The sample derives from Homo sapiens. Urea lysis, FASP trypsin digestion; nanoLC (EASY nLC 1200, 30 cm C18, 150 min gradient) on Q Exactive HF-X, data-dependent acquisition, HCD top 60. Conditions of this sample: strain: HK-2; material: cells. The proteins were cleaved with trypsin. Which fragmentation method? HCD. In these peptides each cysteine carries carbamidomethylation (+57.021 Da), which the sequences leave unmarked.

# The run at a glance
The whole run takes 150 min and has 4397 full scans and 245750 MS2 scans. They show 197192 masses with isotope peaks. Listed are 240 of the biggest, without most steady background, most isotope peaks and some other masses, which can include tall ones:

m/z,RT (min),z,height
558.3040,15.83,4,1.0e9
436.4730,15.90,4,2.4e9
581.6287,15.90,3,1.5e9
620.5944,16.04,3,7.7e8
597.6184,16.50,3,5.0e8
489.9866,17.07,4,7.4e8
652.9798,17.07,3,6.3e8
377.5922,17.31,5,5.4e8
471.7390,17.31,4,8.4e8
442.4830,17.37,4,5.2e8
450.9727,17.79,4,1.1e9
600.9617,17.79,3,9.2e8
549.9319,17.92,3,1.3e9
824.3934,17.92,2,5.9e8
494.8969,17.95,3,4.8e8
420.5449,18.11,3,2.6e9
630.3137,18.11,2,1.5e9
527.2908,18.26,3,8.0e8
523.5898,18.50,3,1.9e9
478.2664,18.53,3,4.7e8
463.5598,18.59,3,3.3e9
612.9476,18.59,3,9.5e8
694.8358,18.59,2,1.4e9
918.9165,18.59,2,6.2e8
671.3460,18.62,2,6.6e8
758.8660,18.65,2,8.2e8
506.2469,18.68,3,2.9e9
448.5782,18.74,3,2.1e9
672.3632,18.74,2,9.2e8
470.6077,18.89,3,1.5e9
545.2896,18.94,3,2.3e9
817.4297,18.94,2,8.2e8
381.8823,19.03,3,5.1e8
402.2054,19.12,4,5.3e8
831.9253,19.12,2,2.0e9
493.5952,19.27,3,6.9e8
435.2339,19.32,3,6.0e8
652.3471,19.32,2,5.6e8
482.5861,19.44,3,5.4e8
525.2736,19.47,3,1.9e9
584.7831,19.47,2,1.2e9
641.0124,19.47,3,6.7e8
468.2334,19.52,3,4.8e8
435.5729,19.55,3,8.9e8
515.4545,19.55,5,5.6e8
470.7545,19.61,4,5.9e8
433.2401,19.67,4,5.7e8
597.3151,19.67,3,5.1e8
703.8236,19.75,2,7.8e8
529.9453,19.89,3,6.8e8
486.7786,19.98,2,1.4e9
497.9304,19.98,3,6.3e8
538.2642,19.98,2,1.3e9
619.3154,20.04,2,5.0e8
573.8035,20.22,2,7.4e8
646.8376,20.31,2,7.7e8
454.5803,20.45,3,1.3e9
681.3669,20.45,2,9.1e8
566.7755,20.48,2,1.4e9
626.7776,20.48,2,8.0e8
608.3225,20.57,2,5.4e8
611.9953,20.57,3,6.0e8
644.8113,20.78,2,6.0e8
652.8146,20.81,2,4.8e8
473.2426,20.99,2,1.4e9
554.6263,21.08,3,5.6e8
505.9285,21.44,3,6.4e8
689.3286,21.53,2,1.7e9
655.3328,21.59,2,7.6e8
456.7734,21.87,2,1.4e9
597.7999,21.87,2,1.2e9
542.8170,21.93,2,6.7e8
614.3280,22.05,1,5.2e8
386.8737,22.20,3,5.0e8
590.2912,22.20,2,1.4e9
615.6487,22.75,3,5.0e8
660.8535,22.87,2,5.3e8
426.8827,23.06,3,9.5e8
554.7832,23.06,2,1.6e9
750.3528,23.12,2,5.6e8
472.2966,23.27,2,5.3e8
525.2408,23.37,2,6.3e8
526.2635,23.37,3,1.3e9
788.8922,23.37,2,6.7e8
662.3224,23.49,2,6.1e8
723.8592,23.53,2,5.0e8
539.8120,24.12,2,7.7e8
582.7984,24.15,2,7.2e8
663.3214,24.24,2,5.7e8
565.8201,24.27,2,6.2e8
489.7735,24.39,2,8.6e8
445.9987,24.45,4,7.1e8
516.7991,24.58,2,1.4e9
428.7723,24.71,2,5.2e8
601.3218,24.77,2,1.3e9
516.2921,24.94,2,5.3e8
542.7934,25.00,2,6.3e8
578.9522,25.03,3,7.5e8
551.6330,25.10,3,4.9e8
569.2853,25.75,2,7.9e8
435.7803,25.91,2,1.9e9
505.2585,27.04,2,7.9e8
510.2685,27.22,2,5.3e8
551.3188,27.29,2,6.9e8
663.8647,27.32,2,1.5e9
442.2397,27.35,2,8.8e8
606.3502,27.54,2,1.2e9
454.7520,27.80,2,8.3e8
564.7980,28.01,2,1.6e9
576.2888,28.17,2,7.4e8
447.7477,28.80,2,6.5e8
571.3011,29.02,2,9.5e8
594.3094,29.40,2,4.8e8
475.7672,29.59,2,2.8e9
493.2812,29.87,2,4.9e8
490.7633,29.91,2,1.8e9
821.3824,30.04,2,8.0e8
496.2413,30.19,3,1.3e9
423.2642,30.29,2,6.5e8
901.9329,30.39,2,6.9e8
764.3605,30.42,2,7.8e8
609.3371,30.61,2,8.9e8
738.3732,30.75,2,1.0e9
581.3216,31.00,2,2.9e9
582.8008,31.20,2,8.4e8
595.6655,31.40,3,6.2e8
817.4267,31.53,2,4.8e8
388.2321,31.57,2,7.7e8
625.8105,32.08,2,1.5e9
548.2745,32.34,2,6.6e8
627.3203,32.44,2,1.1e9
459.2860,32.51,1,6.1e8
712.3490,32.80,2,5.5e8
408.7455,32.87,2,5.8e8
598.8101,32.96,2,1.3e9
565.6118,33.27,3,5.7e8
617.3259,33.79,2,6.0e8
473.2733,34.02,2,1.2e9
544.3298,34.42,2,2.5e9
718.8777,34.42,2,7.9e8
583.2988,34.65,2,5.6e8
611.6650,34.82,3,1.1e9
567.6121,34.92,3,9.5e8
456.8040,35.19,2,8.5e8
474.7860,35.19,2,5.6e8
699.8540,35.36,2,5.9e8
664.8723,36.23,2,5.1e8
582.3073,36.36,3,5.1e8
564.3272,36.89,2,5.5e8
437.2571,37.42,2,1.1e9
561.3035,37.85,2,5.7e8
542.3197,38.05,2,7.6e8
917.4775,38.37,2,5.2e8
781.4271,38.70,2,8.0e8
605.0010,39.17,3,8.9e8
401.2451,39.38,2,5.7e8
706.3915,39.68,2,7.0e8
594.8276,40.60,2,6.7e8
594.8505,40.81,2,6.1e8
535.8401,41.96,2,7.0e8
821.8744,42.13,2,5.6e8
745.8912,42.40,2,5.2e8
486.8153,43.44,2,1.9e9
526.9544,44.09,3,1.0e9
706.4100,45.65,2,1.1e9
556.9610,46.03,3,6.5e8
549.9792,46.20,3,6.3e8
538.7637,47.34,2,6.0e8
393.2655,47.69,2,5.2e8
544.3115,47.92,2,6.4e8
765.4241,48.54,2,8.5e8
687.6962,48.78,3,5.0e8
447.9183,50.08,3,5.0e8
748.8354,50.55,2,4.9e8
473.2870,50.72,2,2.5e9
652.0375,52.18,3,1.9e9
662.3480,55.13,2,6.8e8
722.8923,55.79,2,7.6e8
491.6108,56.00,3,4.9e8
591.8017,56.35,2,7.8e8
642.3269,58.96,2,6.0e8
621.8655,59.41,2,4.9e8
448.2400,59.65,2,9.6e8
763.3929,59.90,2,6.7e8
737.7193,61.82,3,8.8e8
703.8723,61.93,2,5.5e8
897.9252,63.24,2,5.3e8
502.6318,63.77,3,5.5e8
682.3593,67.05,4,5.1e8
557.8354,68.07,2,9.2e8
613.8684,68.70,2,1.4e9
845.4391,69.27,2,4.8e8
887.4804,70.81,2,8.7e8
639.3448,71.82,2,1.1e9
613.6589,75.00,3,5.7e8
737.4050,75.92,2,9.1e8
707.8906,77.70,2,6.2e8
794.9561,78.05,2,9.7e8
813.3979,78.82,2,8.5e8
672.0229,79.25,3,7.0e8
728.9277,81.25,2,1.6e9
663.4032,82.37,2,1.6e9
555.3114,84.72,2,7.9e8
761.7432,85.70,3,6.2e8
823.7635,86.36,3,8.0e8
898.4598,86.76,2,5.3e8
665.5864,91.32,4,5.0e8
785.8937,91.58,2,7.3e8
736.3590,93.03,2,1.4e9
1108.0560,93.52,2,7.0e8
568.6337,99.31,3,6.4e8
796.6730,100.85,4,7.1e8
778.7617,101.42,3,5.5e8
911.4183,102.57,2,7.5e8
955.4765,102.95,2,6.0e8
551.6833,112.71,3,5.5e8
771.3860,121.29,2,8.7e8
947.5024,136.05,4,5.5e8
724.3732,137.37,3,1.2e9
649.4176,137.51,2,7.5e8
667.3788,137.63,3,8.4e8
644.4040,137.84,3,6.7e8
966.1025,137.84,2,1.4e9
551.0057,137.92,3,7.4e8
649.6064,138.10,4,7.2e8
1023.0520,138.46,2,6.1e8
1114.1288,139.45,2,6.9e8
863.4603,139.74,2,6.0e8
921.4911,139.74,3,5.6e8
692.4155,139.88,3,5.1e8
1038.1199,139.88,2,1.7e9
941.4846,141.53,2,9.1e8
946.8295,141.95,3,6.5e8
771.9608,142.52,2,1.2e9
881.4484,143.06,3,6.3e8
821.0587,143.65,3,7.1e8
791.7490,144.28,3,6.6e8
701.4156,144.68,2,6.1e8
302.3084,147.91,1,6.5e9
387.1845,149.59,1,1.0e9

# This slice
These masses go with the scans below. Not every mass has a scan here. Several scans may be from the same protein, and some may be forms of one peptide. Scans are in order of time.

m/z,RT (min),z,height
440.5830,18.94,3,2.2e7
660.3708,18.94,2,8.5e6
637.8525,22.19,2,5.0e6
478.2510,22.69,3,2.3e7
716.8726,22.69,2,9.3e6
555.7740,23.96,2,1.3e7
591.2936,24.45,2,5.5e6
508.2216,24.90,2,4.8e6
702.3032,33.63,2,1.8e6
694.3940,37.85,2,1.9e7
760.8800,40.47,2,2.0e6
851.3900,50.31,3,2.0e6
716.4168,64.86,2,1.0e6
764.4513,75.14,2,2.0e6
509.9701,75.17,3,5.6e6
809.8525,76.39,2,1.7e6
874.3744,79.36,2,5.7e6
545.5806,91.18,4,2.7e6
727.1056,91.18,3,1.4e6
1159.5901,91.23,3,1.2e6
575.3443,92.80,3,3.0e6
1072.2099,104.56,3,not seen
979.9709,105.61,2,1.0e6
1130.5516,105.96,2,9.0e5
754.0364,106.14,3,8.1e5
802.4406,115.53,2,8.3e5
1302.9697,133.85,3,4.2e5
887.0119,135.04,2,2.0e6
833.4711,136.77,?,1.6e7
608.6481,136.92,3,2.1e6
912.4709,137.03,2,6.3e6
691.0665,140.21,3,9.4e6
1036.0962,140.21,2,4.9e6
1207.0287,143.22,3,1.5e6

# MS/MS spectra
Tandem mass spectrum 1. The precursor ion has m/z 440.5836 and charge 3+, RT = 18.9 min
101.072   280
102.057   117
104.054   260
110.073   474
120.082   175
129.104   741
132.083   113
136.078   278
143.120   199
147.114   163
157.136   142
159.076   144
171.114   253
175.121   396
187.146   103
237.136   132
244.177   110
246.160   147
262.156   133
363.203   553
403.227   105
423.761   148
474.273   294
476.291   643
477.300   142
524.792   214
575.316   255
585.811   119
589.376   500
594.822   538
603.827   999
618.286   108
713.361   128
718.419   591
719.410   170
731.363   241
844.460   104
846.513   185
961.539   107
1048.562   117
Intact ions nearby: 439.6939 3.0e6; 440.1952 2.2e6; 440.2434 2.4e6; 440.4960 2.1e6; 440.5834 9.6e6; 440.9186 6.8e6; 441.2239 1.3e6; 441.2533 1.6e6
Assignment: IGTSDKEILTSR
Probability correct: 99%
From: Polyribonucleotide nucleotidyltransferase 1, mitochondrial (PNPT1, Q8TCS8)
Fragment assignments:
102.057: E immonium
143.120: a2+
171.114: b2+
175.121: y1+
262.156: y2+
363.203: y3+
423.761: y7++
476.291: y4+
524.792: y9++
575.316: y10++
589.376: y5+
594.822: y11-H2O++
603.827: y11++
713.361: b7-H2O+
718.419: y6+
731.363: b7+
844.460: b8+
846.513: y7+
961.539: y8+

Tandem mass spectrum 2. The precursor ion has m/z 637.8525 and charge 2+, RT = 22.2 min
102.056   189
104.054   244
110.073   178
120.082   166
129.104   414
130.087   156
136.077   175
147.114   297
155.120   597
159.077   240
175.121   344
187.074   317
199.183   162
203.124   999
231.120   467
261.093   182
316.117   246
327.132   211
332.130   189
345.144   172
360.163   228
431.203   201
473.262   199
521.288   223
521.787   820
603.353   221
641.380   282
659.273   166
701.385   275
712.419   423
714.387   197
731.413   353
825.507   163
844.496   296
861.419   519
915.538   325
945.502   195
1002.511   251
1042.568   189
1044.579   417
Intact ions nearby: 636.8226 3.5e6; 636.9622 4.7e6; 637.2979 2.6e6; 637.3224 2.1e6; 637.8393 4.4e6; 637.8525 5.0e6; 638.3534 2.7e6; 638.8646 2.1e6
Assignment: VMEAIQQASVAK
Probability correct: 99%
From: Polyribonucleotide nucleotidyltransferase 1, mitochondrial (PNPT1, Q8TCS8)
Fragment assignments:
102.056: E immonium
104.054: M immonium
129.104: y1-H2O+
130.087: y1-NH3+
147.114: y1+
203.124: a2+
231.120: b2+
332.130: internal MEA
360.163: b3+
431.203: b4+
603.353: y6+
714.387: y7-NH3+
731.413: y7+
844.496: y8+
915.538: y9+
1044.579: y10+

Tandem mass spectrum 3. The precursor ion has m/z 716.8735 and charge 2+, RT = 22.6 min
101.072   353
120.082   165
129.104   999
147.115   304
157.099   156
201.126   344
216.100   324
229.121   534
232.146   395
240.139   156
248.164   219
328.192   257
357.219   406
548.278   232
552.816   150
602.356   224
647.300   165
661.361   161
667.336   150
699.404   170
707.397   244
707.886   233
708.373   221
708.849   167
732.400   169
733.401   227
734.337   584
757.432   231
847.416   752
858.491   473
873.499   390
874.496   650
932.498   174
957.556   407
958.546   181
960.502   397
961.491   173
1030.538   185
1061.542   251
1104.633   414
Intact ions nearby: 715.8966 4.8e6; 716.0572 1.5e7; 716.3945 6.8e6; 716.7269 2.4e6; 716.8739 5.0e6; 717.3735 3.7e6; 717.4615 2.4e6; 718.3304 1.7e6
Assignment: GVTNTIISHYDGR
Probability correct: 95%
From: 28S rRNA (cytosine(4447)-C(5))-methyltransferase (NOP2, P46087)
Fragment assignments:
129.104: a2+
157.099: b2+
232.146: y2+
240.139: b3-H2O+
647.300: y5+
699.404: b7+
734.337: y6+
847.416: y7+
960.502: y8+
1061.542: y9+

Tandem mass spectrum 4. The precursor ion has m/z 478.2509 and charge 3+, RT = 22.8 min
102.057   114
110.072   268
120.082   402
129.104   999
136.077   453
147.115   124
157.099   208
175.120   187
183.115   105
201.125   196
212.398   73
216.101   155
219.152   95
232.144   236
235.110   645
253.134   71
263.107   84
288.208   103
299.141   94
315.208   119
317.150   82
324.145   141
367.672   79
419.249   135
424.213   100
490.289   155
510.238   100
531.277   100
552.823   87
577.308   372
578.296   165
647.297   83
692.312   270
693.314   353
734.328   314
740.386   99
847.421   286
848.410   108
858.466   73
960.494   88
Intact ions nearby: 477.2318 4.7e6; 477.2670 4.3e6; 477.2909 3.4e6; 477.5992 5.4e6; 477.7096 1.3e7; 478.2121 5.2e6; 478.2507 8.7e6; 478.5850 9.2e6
Same neutral mass as scan 3, at another charge and at about the same time. The peaks in common include that scan's b2+, y2+, y5+, y6+, y7+ and y8+.
Assignment: GVTNTIISHYDGR
Probability correct: 99%
From: 28S rRNA (cytosine(4447)-C(5))-methyltransferase (NOP2, P46087)
Fragment assignments:
110.072: H immonium
129.104: a2+
136.077: Y immonium
157.099: b2+
175.120: y1+
183.115: internal VT-H2O
201.125: internal VT
216.101: internal TN
232.144: y2+
299.141: internal TNT-H2O
317.150: internal TNT
324.145: y5++
367.672: y6++
424.213: y7++
510.238: y4+
531.277: y9++
647.297: y5+
734.328: y6+
847.421: y7+
960.494: y8+

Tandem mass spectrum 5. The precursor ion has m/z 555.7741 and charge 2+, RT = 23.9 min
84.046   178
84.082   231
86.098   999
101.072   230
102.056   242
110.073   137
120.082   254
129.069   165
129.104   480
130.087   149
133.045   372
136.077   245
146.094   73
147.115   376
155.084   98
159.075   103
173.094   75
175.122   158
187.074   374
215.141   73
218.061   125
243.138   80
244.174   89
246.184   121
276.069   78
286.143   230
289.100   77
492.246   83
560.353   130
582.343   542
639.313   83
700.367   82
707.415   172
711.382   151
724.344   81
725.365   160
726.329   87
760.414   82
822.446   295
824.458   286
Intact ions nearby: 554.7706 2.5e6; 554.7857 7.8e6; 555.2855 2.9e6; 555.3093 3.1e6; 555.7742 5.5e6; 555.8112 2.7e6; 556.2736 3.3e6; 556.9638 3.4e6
Assignment: AGCDFTNVVK
Probability correct: 85%
From: 2-iminobutanoate/2-iminopropanoate deaminase (RIDA, P52758)
Fragment assignments:
84.082: K-NH3 immonium
101.072: a2+
120.082: F immonium
129.069: b2+
129.104: y1-H2O+
130.087: y1-NH3+
133.045: C(cam) immonium
147.115: y1+
246.184: y2+
289.100: b3+
560.353: y5+
707.415: y6+
822.446: y7+

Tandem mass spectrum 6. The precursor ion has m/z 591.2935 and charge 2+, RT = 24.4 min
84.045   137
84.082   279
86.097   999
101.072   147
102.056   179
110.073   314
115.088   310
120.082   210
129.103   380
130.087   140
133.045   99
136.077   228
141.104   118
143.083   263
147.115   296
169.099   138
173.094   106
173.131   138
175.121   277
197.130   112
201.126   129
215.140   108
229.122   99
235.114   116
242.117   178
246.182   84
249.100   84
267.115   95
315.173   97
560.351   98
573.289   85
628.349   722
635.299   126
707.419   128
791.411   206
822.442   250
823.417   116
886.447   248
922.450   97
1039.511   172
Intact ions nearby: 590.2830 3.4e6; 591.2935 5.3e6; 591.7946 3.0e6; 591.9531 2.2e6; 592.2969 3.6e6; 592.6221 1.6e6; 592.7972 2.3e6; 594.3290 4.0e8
Compared with scan 5, the neutral mass is about 71.04 Da heavier. Recurring here: scan 5's y1+, y2+, y5+, y6+ and y7+.
Assignment: AAGCDFTNVVK
Probability correct: 99%
From: 2-iminobutanoate/2-iminopropanoate deaminase (RIDA, P52758)
Fragment assignments:
84.082: K-NH3 immonium
115.088: a2+
120.082: F immonium
129.103: y1-H2O+
130.087: y1-NH3+
133.045: C(cam) immonium
143.083: b2+
147.115: y1+
246.182: y2+
560.351: y5+
707.419: y6+
822.442: y7+
1039.511: y9+

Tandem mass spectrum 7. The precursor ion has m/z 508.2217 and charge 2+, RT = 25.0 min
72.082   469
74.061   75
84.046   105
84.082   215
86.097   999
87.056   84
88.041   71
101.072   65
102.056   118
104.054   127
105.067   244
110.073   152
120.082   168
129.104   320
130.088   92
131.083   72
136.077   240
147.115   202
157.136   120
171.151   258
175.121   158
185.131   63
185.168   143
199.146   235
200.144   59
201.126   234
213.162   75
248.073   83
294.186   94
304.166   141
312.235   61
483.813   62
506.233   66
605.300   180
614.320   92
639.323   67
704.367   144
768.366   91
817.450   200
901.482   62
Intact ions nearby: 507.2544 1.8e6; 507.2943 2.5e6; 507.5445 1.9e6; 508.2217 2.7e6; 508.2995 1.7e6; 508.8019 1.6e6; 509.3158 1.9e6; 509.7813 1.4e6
Assignment: SCEVDMFK
Probability correct: 75%
From: Polyribonucleotide nucleotidyltransferase 1, mitochondrial (PNPT1, Q8TCS8), if the peptide is right
Fragment assignments:
72.082: V immonium
84.046: E-H2O immonium
84.082: K-NH3 immonium
88.041: D immonium
102.056: E immonium
104.054: M immonium
120.082: F immonium
129.104: y1-H2O+
130.088: y1-NH3+
147.115: y1+
248.073: b2+
294.186: y2+
639.323: y5+
768.366: y6+

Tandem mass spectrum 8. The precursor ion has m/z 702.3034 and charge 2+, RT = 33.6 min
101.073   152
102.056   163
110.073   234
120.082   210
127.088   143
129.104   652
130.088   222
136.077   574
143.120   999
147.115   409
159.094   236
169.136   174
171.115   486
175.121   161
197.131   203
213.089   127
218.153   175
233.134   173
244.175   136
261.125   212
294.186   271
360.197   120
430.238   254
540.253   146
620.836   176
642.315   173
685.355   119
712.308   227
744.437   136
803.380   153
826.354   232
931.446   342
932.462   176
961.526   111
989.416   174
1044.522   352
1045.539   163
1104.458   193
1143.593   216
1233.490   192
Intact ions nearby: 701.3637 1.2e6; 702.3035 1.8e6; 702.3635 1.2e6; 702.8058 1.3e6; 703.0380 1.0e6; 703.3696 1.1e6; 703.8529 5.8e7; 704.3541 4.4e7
Assignment: GIEDYNGDMDFK
Probability correct: 99%
From: Polyribonucleotide nucleotidyltransferase 1, mitochondrial (PNPT1, Q8TCS8)
Fragment assignments:
102.056: E immonium
120.082: F immonium
129.104: y1-H2O+
130.088: y1-NH3+
136.077: Y immonium
143.120: a2+
147.115: y1+
171.115: b2+
294.186: y2+
540.253: y4+
712.308: y6+
826.354: y7+
989.416: y8+
1104.458: y9+
1233.490: y10+

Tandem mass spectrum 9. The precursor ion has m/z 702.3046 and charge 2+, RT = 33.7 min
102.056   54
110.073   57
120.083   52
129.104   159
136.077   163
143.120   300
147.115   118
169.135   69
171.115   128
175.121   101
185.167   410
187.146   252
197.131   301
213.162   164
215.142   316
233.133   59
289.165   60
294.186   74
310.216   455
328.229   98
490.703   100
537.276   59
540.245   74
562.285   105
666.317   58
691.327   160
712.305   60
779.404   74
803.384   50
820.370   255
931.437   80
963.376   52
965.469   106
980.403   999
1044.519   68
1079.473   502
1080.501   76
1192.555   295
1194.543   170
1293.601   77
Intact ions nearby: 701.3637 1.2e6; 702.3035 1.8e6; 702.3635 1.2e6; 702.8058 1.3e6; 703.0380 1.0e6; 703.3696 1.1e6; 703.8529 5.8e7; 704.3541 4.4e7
The same precursor as scan 8 and at about the same time. The peaks in common include scan 8's b2+, y1+, y2+, y4+ and y6+.
Assignment: GIEDYNGDMDFK
Probability correct: 80%
From: Polyribonucleotide nucleotidyltransferase 1, mitochondrial (PNPT1, Q8TCS8), if the peptide is right
Fragment assignments:
102.056: E immonium
120.083: F immonium
129.104: y1-H2O+
136.077: Y immonium
143.120: a2+
147.115: y1+
171.115: b2+
294.186: y2+
540.245: y4+
712.305: y6+

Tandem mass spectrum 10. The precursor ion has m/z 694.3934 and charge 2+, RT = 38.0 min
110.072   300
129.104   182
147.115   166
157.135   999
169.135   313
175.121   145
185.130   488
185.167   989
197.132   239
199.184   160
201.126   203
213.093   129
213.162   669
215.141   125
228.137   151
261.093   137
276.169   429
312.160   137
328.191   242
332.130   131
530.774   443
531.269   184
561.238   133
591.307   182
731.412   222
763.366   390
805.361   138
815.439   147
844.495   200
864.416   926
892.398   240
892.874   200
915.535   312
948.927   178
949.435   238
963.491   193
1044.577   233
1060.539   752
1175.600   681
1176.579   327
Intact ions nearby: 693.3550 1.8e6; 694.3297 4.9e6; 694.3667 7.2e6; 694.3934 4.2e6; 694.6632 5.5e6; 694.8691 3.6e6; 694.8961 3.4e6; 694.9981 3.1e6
Compared with scan 2, this peptide measures about 113.08 Da heavier. Shared peaks include that scan's y1+, y7+, y8+, y9+ and y10+.
Assignment: IVMEAIQQASVAK
Probability correct: 99%
From: Polyribonucleotide nucleotidyltransferase 1, mitochondrial (PNPT1, Q8TCS8)
Fragment assignments:
129.104: y1-H2O+
147.115: y1+
185.167: a2+
201.126: y2-NH3+
213.162: b2+
332.130: internal MEA
731.412: y7+
844.495: y8+
915.535: y9+
1044.577: y10+

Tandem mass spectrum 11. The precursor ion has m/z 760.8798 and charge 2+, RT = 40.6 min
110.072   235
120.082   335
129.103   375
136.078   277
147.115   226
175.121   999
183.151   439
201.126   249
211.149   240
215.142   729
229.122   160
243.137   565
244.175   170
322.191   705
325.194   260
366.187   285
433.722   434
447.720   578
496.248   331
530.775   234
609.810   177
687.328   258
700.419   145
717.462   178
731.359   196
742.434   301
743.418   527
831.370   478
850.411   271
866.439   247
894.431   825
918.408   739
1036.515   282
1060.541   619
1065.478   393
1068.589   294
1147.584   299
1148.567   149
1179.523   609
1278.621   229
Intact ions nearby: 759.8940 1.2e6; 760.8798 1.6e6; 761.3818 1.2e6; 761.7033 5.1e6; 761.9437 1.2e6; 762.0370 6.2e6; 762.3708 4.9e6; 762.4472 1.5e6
Assignment: EIMSPLYQDEAPK
Probability correct: 99%
From: pre-rRNA 2'-O-ribose RNA methyltransferase FTSJ3 (FTSJ3, Q8IY81)
Fragment assignments:
129.103: y1-H2O+
136.078: Y immonium
147.115: y1+
215.142: a2+
243.137: b2+
530.775: y9++
687.328: y6+
850.411: y7+
1060.541: y9+
1147.584: y10+
1278.621: y11+

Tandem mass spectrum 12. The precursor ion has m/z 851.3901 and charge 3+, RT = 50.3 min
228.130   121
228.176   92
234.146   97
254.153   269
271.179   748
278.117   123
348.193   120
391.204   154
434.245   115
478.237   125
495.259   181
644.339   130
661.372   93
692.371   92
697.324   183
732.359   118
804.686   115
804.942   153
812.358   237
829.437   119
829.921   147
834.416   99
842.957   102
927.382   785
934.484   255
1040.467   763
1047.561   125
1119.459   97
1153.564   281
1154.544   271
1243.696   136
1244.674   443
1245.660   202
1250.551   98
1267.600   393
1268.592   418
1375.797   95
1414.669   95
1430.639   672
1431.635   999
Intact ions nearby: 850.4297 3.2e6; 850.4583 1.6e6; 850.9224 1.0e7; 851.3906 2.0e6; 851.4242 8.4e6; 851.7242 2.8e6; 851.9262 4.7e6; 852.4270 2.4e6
Assignment: SKEEEEEEEEEQLNQTLAEMK
Probability correct: 60%
From: pre-rRNA 2'-O-ribose RNA methyltransferase FTSJ3 (FTSJ3, Q8IY81), if the peptide is right
Fragment assignments:
478.237: y4+
692.371: y6+
934.484: y8+
1047.561: y9+

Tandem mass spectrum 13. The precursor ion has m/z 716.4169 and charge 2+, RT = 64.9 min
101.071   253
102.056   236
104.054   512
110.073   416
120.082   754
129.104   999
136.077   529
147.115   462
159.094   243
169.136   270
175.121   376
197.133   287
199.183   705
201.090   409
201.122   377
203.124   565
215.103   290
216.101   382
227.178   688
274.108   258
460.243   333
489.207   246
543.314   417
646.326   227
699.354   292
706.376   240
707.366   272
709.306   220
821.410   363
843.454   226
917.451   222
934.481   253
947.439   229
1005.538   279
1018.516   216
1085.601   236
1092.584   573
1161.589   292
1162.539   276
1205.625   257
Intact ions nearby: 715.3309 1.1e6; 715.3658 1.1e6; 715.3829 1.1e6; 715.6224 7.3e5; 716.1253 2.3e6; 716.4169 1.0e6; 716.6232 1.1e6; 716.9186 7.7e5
Assignment: LLLSAIDSVNATSK
Probability correct: 90%
From: 28S rRNA (cytosine(4447)-C(5))-methyltransferase (NOP2, P46087)
Fragment assignments:
129.104: y1-H2O+
147.115: y1+
199.183: a2+
227.178: b2+
706.376: y7+
821.410: y8+
917.451: y9-NH3+
934.481: y9+
1005.538: y10+
1092.584: y11+
1205.625: y12+

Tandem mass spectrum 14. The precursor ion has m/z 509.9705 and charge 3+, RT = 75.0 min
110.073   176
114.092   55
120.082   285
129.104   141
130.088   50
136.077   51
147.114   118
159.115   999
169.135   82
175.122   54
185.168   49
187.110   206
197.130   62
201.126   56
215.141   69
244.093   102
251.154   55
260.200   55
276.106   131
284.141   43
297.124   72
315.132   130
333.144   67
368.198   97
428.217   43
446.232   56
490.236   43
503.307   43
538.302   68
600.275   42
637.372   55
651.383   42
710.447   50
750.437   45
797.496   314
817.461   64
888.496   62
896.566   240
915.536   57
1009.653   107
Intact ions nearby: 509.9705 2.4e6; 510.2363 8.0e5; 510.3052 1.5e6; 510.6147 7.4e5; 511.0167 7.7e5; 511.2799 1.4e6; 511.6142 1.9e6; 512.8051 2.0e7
Assignment: SVSSSALVSSLHLLK
Probability correct: 99%
From: Coatomer subunit gamma-1 (COPG1, Q9Y678)
Fragment assignments:
110.073: H immonium
129.104: y1-H2O+
130.088: y1-NH3+
147.114: y1+
159.115: a2+
187.110: b2+
201.126: internal SL
251.154: internal LH
260.200: y2+
333.144: internal SSSA
797.496: y7+
896.566: y8+
1009.653: y9+

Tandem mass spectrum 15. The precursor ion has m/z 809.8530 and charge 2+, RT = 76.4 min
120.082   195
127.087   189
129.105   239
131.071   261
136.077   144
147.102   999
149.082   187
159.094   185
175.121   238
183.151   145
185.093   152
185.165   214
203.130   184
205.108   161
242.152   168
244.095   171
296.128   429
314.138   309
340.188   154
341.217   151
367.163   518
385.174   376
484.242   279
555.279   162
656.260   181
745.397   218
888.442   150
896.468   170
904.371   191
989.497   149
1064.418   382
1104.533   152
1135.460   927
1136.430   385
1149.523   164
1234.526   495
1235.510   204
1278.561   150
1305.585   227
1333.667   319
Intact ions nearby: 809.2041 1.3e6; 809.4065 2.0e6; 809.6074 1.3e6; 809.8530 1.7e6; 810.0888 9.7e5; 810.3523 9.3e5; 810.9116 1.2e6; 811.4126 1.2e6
Assignment: DPTAVACTFSCMMK
Probability correct: 90%
From: Coatomer subunit gamma-1 (COPG1, Q9Y678)
Fragment assignments:
120.082: F immonium
185.093: a2+
242.152: internal AVA
296.128: b3-H2O+
314.138: b3+
367.163: b4-H2O+
385.174: b4+
484.242: b5+
555.279: b6+
656.260: y5+
904.371: y7+
1064.418: y8+
1135.460: y9+
1234.526: y10+

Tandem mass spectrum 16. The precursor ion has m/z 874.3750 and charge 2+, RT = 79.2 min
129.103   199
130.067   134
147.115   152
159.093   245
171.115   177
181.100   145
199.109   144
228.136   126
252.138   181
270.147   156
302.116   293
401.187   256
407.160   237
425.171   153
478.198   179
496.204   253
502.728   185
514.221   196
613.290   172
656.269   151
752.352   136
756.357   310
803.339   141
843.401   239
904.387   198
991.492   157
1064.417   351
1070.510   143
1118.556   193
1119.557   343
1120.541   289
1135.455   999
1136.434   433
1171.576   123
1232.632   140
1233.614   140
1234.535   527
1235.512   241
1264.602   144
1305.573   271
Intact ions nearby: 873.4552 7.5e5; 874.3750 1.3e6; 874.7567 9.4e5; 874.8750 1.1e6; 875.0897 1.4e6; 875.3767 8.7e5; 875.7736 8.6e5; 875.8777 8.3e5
Against scan 15, this peptide measures about 129.04 Da heavier. Recurring here: scan 15's y5+, y7+, y8+, y9+ and y10+. Moved by the same mass: that scan's b4+ to 514.221 (b5+ here), b5+ to 613.290 (b6+ here).
Assignment: EDPTAVACTFSCMMK
Probability correct: 99%
From: Coatomer subunit gamma-1 (COPG1, Q9Y678)
Fragment assignments:
129.103: y1-H2O+
147.115: y1+
252.138: internal PTA-H2O
270.147: internal PTA
425.171: b4-H2O+
514.221: b5+
613.290: b6+
656.269: y5+
803.339: y6+
904.387: y7+
1064.417: y8+
1135.455: y9+
1234.535: y10+
1305.573: y11+

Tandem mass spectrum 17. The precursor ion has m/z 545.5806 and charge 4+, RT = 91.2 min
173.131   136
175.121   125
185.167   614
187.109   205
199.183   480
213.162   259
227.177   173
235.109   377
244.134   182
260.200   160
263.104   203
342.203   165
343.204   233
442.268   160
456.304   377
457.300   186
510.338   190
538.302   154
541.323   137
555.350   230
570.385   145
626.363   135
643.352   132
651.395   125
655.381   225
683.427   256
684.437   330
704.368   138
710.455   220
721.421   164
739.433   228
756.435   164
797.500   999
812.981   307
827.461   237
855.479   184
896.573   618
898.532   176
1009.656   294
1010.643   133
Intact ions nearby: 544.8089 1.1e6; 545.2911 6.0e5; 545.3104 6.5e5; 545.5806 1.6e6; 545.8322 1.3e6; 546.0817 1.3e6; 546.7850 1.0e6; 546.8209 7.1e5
Relative to scan 14, this peptide measures about 651.40 Da heavier. The peaks in common include scan 14's y2+, y7+, y8+ and y9+.
Assignment: IVDKVPSVSSSALVSSLHLLK
Probability correct: 90%
From: Coatomer subunit gamma-1 (COPG1, Q9Y678)
Fragment assignments:
185.167: a2+
187.109: internal SV
199.183: internal LL-CO
213.162: b2+
227.177: internal LL
244.134: internal DK
260.200: y2+
442.268: internal VDKV
510.338: y4+
541.323: parent-NH3++++
555.350: b5+
710.455: y6+
721.421: b7-H2O+
739.433: b7+
797.500: y7+
812.981: y16++
896.573: y8+
1009.656: y9+

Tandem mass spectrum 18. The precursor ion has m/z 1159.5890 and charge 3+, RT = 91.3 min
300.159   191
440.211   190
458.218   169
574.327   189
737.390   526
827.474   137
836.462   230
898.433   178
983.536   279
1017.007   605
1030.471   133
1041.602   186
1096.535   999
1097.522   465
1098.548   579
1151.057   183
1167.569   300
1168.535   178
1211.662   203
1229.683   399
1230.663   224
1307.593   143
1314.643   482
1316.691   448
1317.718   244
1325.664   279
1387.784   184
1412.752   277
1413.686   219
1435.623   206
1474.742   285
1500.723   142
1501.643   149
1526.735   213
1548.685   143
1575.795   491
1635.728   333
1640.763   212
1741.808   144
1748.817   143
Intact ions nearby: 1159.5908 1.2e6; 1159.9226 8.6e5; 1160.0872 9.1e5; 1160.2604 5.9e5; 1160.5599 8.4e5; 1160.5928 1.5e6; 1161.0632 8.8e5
Assignment: KLQAETGVTISQVDEETFSVFAPTPSAMHEAR
Probability correct: 90%
From: Polyribonucleotide nucleotidyltransferase 1, mitochondrial (PNPT1, Q8TCS8)
Fragment assignments:
827.474: b8+
898.433: y8+
1041.602: b10+
1096.535: y10+
1167.569: y11+
1314.643: y12+
1325.664: y24++
1413.686: y13+
1474.742: b28-NH3++
1500.723: y14+
1748.817: y16+

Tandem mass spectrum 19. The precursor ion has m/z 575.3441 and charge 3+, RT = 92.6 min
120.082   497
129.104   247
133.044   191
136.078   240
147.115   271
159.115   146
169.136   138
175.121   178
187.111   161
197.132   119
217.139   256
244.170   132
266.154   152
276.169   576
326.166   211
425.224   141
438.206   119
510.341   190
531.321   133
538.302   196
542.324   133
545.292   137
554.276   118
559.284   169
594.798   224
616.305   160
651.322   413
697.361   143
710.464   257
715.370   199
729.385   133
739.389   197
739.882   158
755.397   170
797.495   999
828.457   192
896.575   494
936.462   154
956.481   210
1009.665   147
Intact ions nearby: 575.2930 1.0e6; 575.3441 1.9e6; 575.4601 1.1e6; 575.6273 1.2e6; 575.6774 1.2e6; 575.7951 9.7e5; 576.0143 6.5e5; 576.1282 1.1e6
Compared with scan 14, this peptide measures about 196.12 Da heavier. Recurring here: that scan's y1+, y7+, y8+ and y9+.
Assignment: VPSVSSSALVSSLHLLK
Probability correct: 90%
From: Coatomer subunit gamma-1 (COPG1, Q9Y678)
Fragment assignments:
129.104: y1-H2O+
147.115: y1+
169.136: a2+
197.132: b2+
266.154: b3-H2O+
510.341: y4+
542.324: y16+++
697.361: b8-H2O+
710.464: y6+
715.370: b8+
797.495: y7+
828.457: b9+
896.575: y8+
1009.665: y9+

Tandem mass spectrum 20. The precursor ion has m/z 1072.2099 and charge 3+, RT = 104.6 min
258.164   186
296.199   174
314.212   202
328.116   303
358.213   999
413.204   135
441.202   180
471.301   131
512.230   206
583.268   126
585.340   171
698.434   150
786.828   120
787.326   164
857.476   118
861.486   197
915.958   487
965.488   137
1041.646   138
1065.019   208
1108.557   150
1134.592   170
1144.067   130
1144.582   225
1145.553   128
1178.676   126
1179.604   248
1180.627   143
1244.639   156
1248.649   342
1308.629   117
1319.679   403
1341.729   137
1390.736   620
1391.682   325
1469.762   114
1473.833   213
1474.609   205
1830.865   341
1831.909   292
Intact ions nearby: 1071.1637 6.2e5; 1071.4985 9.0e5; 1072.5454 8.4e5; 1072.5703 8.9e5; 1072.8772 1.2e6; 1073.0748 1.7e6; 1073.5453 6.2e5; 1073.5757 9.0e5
Assignment: WVNEAQEAASSDNIMVQYHALGLLYHVR
Probability correct: 60%
From: Coatomer subunit gamma-1 (COPG1, Q9Y678), if the peptide is right
Fragment assignments:
258.164: a2+
857.476: y7+
1108.557: y19++
1144.067: y20++
1178.676: y10+
1179.604: y21++
1341.729: y11+
1469.762: y12+

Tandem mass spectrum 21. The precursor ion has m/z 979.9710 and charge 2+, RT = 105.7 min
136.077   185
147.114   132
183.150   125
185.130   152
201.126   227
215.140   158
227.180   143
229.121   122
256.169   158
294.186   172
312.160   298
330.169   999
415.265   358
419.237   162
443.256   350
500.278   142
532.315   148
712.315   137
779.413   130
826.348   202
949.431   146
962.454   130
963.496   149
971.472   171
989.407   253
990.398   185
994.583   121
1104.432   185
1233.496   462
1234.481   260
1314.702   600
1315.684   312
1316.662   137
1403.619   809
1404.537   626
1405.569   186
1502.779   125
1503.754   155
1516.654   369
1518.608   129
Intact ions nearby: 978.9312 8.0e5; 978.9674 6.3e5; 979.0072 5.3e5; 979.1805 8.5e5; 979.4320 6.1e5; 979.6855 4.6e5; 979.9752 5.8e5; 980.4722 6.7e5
Relative to scan 8, this peptide measures about 555.34 Da heavier. The peaks in common include scan 8's y1+, y2+, y6+, y7+, y8+ and y10+.
Assignment: LTDILGIEDYNGDMDFK
Probability correct: 99%
From: Polyribonucleotide nucleotidyltransferase 1, mitochondrial (PNPT1, Q8TCS8)
Fragment assignments:
136.077: Y immonium
147.114: y1+
215.140: b2+
294.186: y2+
312.160: b3-H2O+
330.169: b3+
443.256: b4+
712.315: y6+
826.348: y7+
989.407: y8+
1104.432: y9+
1233.496: y10+
1516.654: y13+

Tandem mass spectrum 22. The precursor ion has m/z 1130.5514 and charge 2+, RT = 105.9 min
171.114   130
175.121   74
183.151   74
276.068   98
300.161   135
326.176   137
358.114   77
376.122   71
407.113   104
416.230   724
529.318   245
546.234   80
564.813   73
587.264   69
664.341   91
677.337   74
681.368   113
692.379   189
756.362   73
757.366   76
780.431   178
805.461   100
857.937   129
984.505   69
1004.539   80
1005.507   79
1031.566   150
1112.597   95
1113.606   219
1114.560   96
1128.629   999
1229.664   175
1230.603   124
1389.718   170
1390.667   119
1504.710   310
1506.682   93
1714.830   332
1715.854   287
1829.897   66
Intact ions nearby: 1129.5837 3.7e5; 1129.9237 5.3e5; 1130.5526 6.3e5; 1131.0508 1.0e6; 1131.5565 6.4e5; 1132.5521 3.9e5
Assignment: GLEMDPIDCTPPEYILPGSR
Probability correct: 98%
From: Clustered mitochondria protein homolog (CLUH, O75153)
Fragment assignments:
171.114: b2+
175.121: y1+
276.068: internal DC
300.161: b3+
326.176: internal DPI
358.114: internal EMD-H2O
376.122: internal EMD
416.230: y4+
529.318: y5+
546.234: b5+
564.813: y10++
756.362: b7+
805.461: y7+
857.937: y15++
1031.566: y9+
1128.629: y10+
1229.664: y11+
1389.718: y12+
1504.710: y13+
1714.830: y15+
1829.897: y16+

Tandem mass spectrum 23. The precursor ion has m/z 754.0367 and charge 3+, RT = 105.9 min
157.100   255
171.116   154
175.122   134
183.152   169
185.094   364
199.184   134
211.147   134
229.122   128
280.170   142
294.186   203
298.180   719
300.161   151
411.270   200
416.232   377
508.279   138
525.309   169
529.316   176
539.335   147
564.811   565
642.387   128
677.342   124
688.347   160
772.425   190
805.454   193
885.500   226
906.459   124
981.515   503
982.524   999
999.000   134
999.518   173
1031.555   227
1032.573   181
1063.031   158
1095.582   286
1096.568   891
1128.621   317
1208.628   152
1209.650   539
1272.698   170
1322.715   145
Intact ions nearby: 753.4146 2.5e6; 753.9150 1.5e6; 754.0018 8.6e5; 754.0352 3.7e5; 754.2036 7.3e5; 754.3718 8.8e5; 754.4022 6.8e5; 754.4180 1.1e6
Same neutral mass as scan 22, at another charge and at about the same time. Recurring here: that scan's b3+, y1+, y4+, y5+, y7+, y9+, y10+ and y10++.
Assignment: GLEMDPIDCTPPEYILPGSR
Probability correct: 90%
From: Clustered mitochondria protein homolog (CLUH, O75153)
Fragment assignments:
171.116: b2+
175.122: y1+
300.161: b3+
416.232: y4+
529.316: y5+
564.811: y10++
642.387: y6+
805.454: y7+
906.459: y16-H2O++
1031.555: y9+
1128.621: y10+

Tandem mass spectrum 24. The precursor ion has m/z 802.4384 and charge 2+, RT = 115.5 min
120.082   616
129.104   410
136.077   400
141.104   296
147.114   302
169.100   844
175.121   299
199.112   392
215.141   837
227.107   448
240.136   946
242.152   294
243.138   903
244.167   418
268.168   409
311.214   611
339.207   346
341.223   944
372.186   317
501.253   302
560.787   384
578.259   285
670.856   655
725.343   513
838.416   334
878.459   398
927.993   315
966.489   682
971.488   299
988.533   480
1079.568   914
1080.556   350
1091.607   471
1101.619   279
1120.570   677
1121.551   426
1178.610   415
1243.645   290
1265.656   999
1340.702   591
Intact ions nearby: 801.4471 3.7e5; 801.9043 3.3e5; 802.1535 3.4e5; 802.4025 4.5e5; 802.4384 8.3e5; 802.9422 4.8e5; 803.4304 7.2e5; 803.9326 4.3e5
Assignment: APAVSVLQLFCSSPK
Probability correct: 99%
From: Coatomer subunit gamma-1 (COPG1, Q9Y678) (or a close relative)
Fragment assignments:
120.082: F immonium
129.104: y1-H2O+
141.104: a2+
147.114: y1+
169.100: b2+
240.136: b3+
244.167: y2+
268.168: internal PAV
339.207: b4+
341.223: internal VLQ
578.259: y5+
725.343: y6+
838.416: y7+
966.489: y8+
1079.568: y9+
1178.610: y10+
1265.656: y11+

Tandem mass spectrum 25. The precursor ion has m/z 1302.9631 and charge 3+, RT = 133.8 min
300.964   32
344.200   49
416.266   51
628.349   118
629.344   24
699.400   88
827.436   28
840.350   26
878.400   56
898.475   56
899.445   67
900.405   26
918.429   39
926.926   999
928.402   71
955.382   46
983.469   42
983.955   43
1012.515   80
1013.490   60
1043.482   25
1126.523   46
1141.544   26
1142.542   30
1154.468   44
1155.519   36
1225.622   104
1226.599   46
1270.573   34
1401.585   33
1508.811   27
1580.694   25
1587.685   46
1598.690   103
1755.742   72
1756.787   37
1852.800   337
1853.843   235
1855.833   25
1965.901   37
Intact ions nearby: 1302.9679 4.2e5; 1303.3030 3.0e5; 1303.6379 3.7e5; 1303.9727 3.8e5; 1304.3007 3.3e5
Assignment: VEEADGGLQINVDEEPFVLPPAGEMEQDAQAPDLQR
Probability correct: 90%
From: 28S rRNA (cytosine(4447)-C(5))-methyltransferase (NOP2, P46087)
Fragment assignments:
416.266: y3+
628.349: y5+
827.436: y7+
878.400: y16++
898.475: y8+
918.429: y17-NH3++
926.926: y17++
983.469: y18++
1012.515: b10+
1013.490: y9+
1126.523: b11+
1141.544: y10+
1142.542: y10+ 13C
1225.622: b12+
1580.694: b15-H2O+
1587.685: y14+
1598.690: b15+
1965.901: y18+

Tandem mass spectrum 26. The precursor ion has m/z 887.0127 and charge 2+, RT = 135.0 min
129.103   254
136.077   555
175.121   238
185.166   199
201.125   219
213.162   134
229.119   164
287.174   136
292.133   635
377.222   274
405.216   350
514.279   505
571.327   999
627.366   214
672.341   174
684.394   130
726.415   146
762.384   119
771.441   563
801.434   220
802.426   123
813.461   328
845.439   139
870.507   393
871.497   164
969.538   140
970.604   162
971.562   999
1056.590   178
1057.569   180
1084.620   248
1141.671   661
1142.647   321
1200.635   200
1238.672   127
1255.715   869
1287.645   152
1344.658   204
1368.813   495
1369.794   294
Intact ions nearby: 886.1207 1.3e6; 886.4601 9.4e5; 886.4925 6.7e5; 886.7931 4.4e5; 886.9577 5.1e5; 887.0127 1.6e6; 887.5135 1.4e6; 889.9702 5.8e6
Assignment: AGYILNGLTVSIPGLER
Probability correct: 99%
From: Coatomer subunit gamma-1 (COPG1, Q9Y678)
Fragment assignments:
136.077: Y immonium
175.121: y1+
201.125: internal TV
292.133: b3+
377.222: a4+
405.216: b4+
571.327: y5+
672.341: b7-NH3+
771.441: y7+
870.507: y8+
971.562: y9+
1141.671: y11+
1238.672: y12-NH3+
1255.715: y12+
1368.813: y13+

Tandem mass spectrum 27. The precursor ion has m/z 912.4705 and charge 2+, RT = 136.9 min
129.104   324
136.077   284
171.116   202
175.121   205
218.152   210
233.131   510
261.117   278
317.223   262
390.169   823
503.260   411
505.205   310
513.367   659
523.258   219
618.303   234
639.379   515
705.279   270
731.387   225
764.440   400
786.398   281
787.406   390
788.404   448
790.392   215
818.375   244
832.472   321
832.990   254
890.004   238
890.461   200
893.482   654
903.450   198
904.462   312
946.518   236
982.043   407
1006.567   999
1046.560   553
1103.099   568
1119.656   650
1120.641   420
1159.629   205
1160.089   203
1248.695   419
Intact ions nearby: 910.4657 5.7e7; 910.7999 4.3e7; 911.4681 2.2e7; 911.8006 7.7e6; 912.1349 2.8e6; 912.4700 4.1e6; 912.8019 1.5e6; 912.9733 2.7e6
Assignment: EADPYEIIESFNVVAK
Probability correct: 90%
From: Polyribonucleotide nucleotidyltransferase 1, mitochondrial (PNPT1, Q8TCS8)
Fragment assignments:
129.104: y1-H2O+
136.077: Y immonium
218.152: y2+
317.223: y3+
390.169: internal PYE
705.279: b6+
764.440: y7+
893.482: y8+
1006.567: y9+
1119.656: y10+
1248.695: y11+

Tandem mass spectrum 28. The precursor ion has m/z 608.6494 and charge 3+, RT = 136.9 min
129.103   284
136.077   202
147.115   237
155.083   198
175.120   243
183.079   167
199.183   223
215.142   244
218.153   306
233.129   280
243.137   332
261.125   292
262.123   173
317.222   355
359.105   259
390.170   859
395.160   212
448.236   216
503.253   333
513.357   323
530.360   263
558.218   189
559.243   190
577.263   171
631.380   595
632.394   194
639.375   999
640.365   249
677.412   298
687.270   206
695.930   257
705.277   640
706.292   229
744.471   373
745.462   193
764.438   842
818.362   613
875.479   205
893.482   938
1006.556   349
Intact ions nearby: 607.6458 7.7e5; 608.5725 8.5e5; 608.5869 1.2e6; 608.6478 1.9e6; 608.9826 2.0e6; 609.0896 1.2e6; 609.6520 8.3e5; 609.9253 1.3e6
The same neutral mass as scan 27, at another charge and at about the same time. Shared peaks include scan 27's b6+, y2+, y3+, y7+, y8+ and y9+.
Assignment: EADPYEIIESFNVVAK
Probability correct: 90%
From: Polyribonucleotide nucleotidyltransferase 1, mitochondrial (PNPT1, Q8TCS8)
Fragment assignments:
129.103: y1-H2O+
136.077: Y immonium
147.115: y1+
183.079: b2-H2O+
218.153: y2+
317.222: y3+
390.170: internal PYE
395.160: b4-H2O+
503.253: internal PYEI
558.218: b5-H2O+
677.412: y6+
687.270: b6-H2O+
705.277: b6+
764.438: y7+
818.362: b7+
875.479: y8-H2O+
893.482: y8+
1006.556: y9+

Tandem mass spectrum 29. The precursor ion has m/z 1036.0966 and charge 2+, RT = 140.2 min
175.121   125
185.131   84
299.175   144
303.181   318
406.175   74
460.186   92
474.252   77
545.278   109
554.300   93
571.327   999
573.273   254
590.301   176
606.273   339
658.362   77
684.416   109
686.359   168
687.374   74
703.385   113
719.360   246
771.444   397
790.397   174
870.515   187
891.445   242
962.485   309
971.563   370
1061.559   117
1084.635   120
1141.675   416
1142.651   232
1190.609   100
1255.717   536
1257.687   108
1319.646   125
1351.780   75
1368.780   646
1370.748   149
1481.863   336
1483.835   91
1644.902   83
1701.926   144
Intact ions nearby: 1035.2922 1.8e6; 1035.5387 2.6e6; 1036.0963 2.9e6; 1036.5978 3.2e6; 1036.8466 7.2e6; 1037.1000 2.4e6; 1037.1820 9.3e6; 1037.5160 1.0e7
Against scan 26, this peptide measures about 298.17 Da heavier. The peaks in common include scan 26's y1+, y5+, y7+, y8+, y9+, y11+ and y12+. Shifted by that mass: scan 26's b3+ to 590.301 (b6+ here), b4+ to 703.385 (b7+ here).
Assignment: ALNAGYILNGLTVSIPGLER
Probability correct: 99%
From: Coatomer subunit gamma-1 (COPG1, Q9Y678)
Fragment assignments:
175.121: y1+
185.131: b2+
299.175: b3+
406.175: internal NAGY
554.300: y5-NH3+
571.327: y5+
573.273: b6-NH3+
590.301: b6+
684.416: y6+
686.359: b7-NH3+
703.385: b7+
771.444: y7+
870.515: y8+
971.563: y9+
1084.635: y10+
1141.675: y11+
1255.717: y12+
1351.780: y13-NH3+
1370.748: b14-NH3+
1483.835: b15-NH3+

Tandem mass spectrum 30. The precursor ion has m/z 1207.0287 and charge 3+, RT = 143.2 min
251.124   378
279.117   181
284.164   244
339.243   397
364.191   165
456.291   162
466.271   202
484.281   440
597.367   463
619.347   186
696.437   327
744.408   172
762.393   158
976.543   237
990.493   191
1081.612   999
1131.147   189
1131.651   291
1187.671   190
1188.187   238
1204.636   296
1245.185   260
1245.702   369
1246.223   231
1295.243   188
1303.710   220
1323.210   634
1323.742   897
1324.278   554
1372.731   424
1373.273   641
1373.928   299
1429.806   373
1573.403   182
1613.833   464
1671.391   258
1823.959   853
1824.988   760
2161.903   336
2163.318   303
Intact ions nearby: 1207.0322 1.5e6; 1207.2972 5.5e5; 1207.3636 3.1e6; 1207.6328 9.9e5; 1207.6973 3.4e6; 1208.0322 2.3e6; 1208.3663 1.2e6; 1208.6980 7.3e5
Assignment: FMPVSSLIVGVDLVPIKPLPNVVTLQQDITTER
Probability correct: 90%
From: pre-rRNA 2'-O-ribose RNA methyltransferase FTSJ3 (FTSJ3, Q8IY81)
Fragment assignments:
251.124: a2+
279.117: b2+
619.347: y5+
762.393: b7+
976.543: y17++
990.493: y8+
1081.612: y19++
1131.147: y20++
1131.651: y20++ 13C
1187.671: y21++
1204.636: y10+
1245.185: y22++
1303.710: y11+
1613.833: y14+
1823.959: y16+

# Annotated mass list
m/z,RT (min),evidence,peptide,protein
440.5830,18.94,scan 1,IGTSDKEILTSR,PNPT1
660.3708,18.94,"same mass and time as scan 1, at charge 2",IGTSDKEILTSR,PNPT1
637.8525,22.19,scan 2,VMEAIQQASVAK,PNPT1
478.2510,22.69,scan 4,GVTNTIISHYDGR,NOP2
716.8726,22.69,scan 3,GVTNTIISHYDGR,NOP2
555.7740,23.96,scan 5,AGCDFTNVVK,RIDA
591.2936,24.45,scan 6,AAGCDFTNVVK,RIDA
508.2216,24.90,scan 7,SCEVDMFK (uncertain),"PNPT1, if the peptide is right"
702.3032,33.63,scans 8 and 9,GIEDYNGDMDFK,PNPT1
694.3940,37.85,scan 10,IVMEAIQQASVAK,PNPT1
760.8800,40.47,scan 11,EIMSPLYQDEAPK,FTSJ3
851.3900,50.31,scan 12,SKEEEEEEEEEQLNQTLAEMK (uncertain),"FTSJ3, if the peptide is right"
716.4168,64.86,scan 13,LLLSAIDSVNATSK,NOP2
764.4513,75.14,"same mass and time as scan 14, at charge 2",SVSSSALVSSLHLLK,COPG1
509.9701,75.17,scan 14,SVSSSALVSSLHLLK,COPG1
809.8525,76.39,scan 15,DPTAVACTFSCMMK,COPG1
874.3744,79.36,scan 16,EDPTAVACTFSCMMK,COPG1
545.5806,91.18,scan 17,IVDKVPSVSSSALVSSLHLLK,COPG1
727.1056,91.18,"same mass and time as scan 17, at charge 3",IVDKVPSVSSSALVSSLHLLK,COPG1
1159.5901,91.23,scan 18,KLQAETGVTISQVDEETFSVFAPTPSAMHEAR,PNPT1
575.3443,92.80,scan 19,VPSVSSSALVSSLHLLK,COPG1
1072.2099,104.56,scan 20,WVNEAQEAASSDNIMVQYHALGLLYHVR (uncertain),"COPG1, if the peptide is right"
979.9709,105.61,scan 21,LTDILGIEDYNGDMDFK,PNPT1
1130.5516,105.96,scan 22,GLEMDPIDCTPPEYILPGSR,CLUH
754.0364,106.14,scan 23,GLEMDPIDCTPPEYILPGSR,CLUH
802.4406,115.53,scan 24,APAVSVLQLFCSSPK,COPG1 (or a close relative)
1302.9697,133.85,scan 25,VEEADGGLQINVDEEPFVLPPAGEMEQDAQAPDLQR,NOP2
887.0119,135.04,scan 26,AGYILNGLTVSIPGLER,COPG1
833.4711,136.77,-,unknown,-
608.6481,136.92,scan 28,EADPYEIIESFNVVAK,PNPT1
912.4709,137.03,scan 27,EADPYEIIESFNVVAK,PNPT1
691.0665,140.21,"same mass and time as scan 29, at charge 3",ALNAGYILNGLTVSIPGLER,COPG1
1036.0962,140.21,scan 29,ALNAGYILNGLTVSIPGLER,COPG1
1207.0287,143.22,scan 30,FMPVSSLIVGVDLVPIKPLPNVVTLQQDITTER,FTSJ3

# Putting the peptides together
- Scans 1, 2, 8, 10, 18, 21, 27 and 28: 7 peptides of Polyribonucleotide nucleotidyltransferase 1, mitochondrial (PNPT1, Q8TCS8). These scans cover residues 121-132, 330-345, 530-546, 570-582 and 630-661 of its 783 residues. Scans 7 and 9 may belong here too.
- Scans 3, 4, 13 and 25: 3 peptides of 28S rRNA (cytosine(4447)-C(5))-methyltransferase (NOP2, P46087). These scans cover residues 203-238, 433-445 and 494-507 of its 812 residues.
- Scans 5 and 6: 2 peptides of 2-iminobutanoate/2-iminopropanoate deaminase (RIDA, P52758). These scans cover residues 68-78 of its 137 residues.
- Scans 11 and 30: 2 peptides of pre-rRNA 2'-O-ribose RNA methyltransferase FTSJ3 (FTSJ3, Q8IY81). These scans cover residues 65-97 and 581-593 of its 847 residues. Scan 12 may belong here too.
- Scans 14, 15, 16, 17, 19, 24, 26 and 29: 8 peptides of Coatomer subunit gamma-1 (COPG1, Q9Y678). These scans cover residues 148-168, 286-300, 541-560 and 715-729 of its 874 residues. 1 of the peptides could also come from a close relative. Scan 20 may belong here too.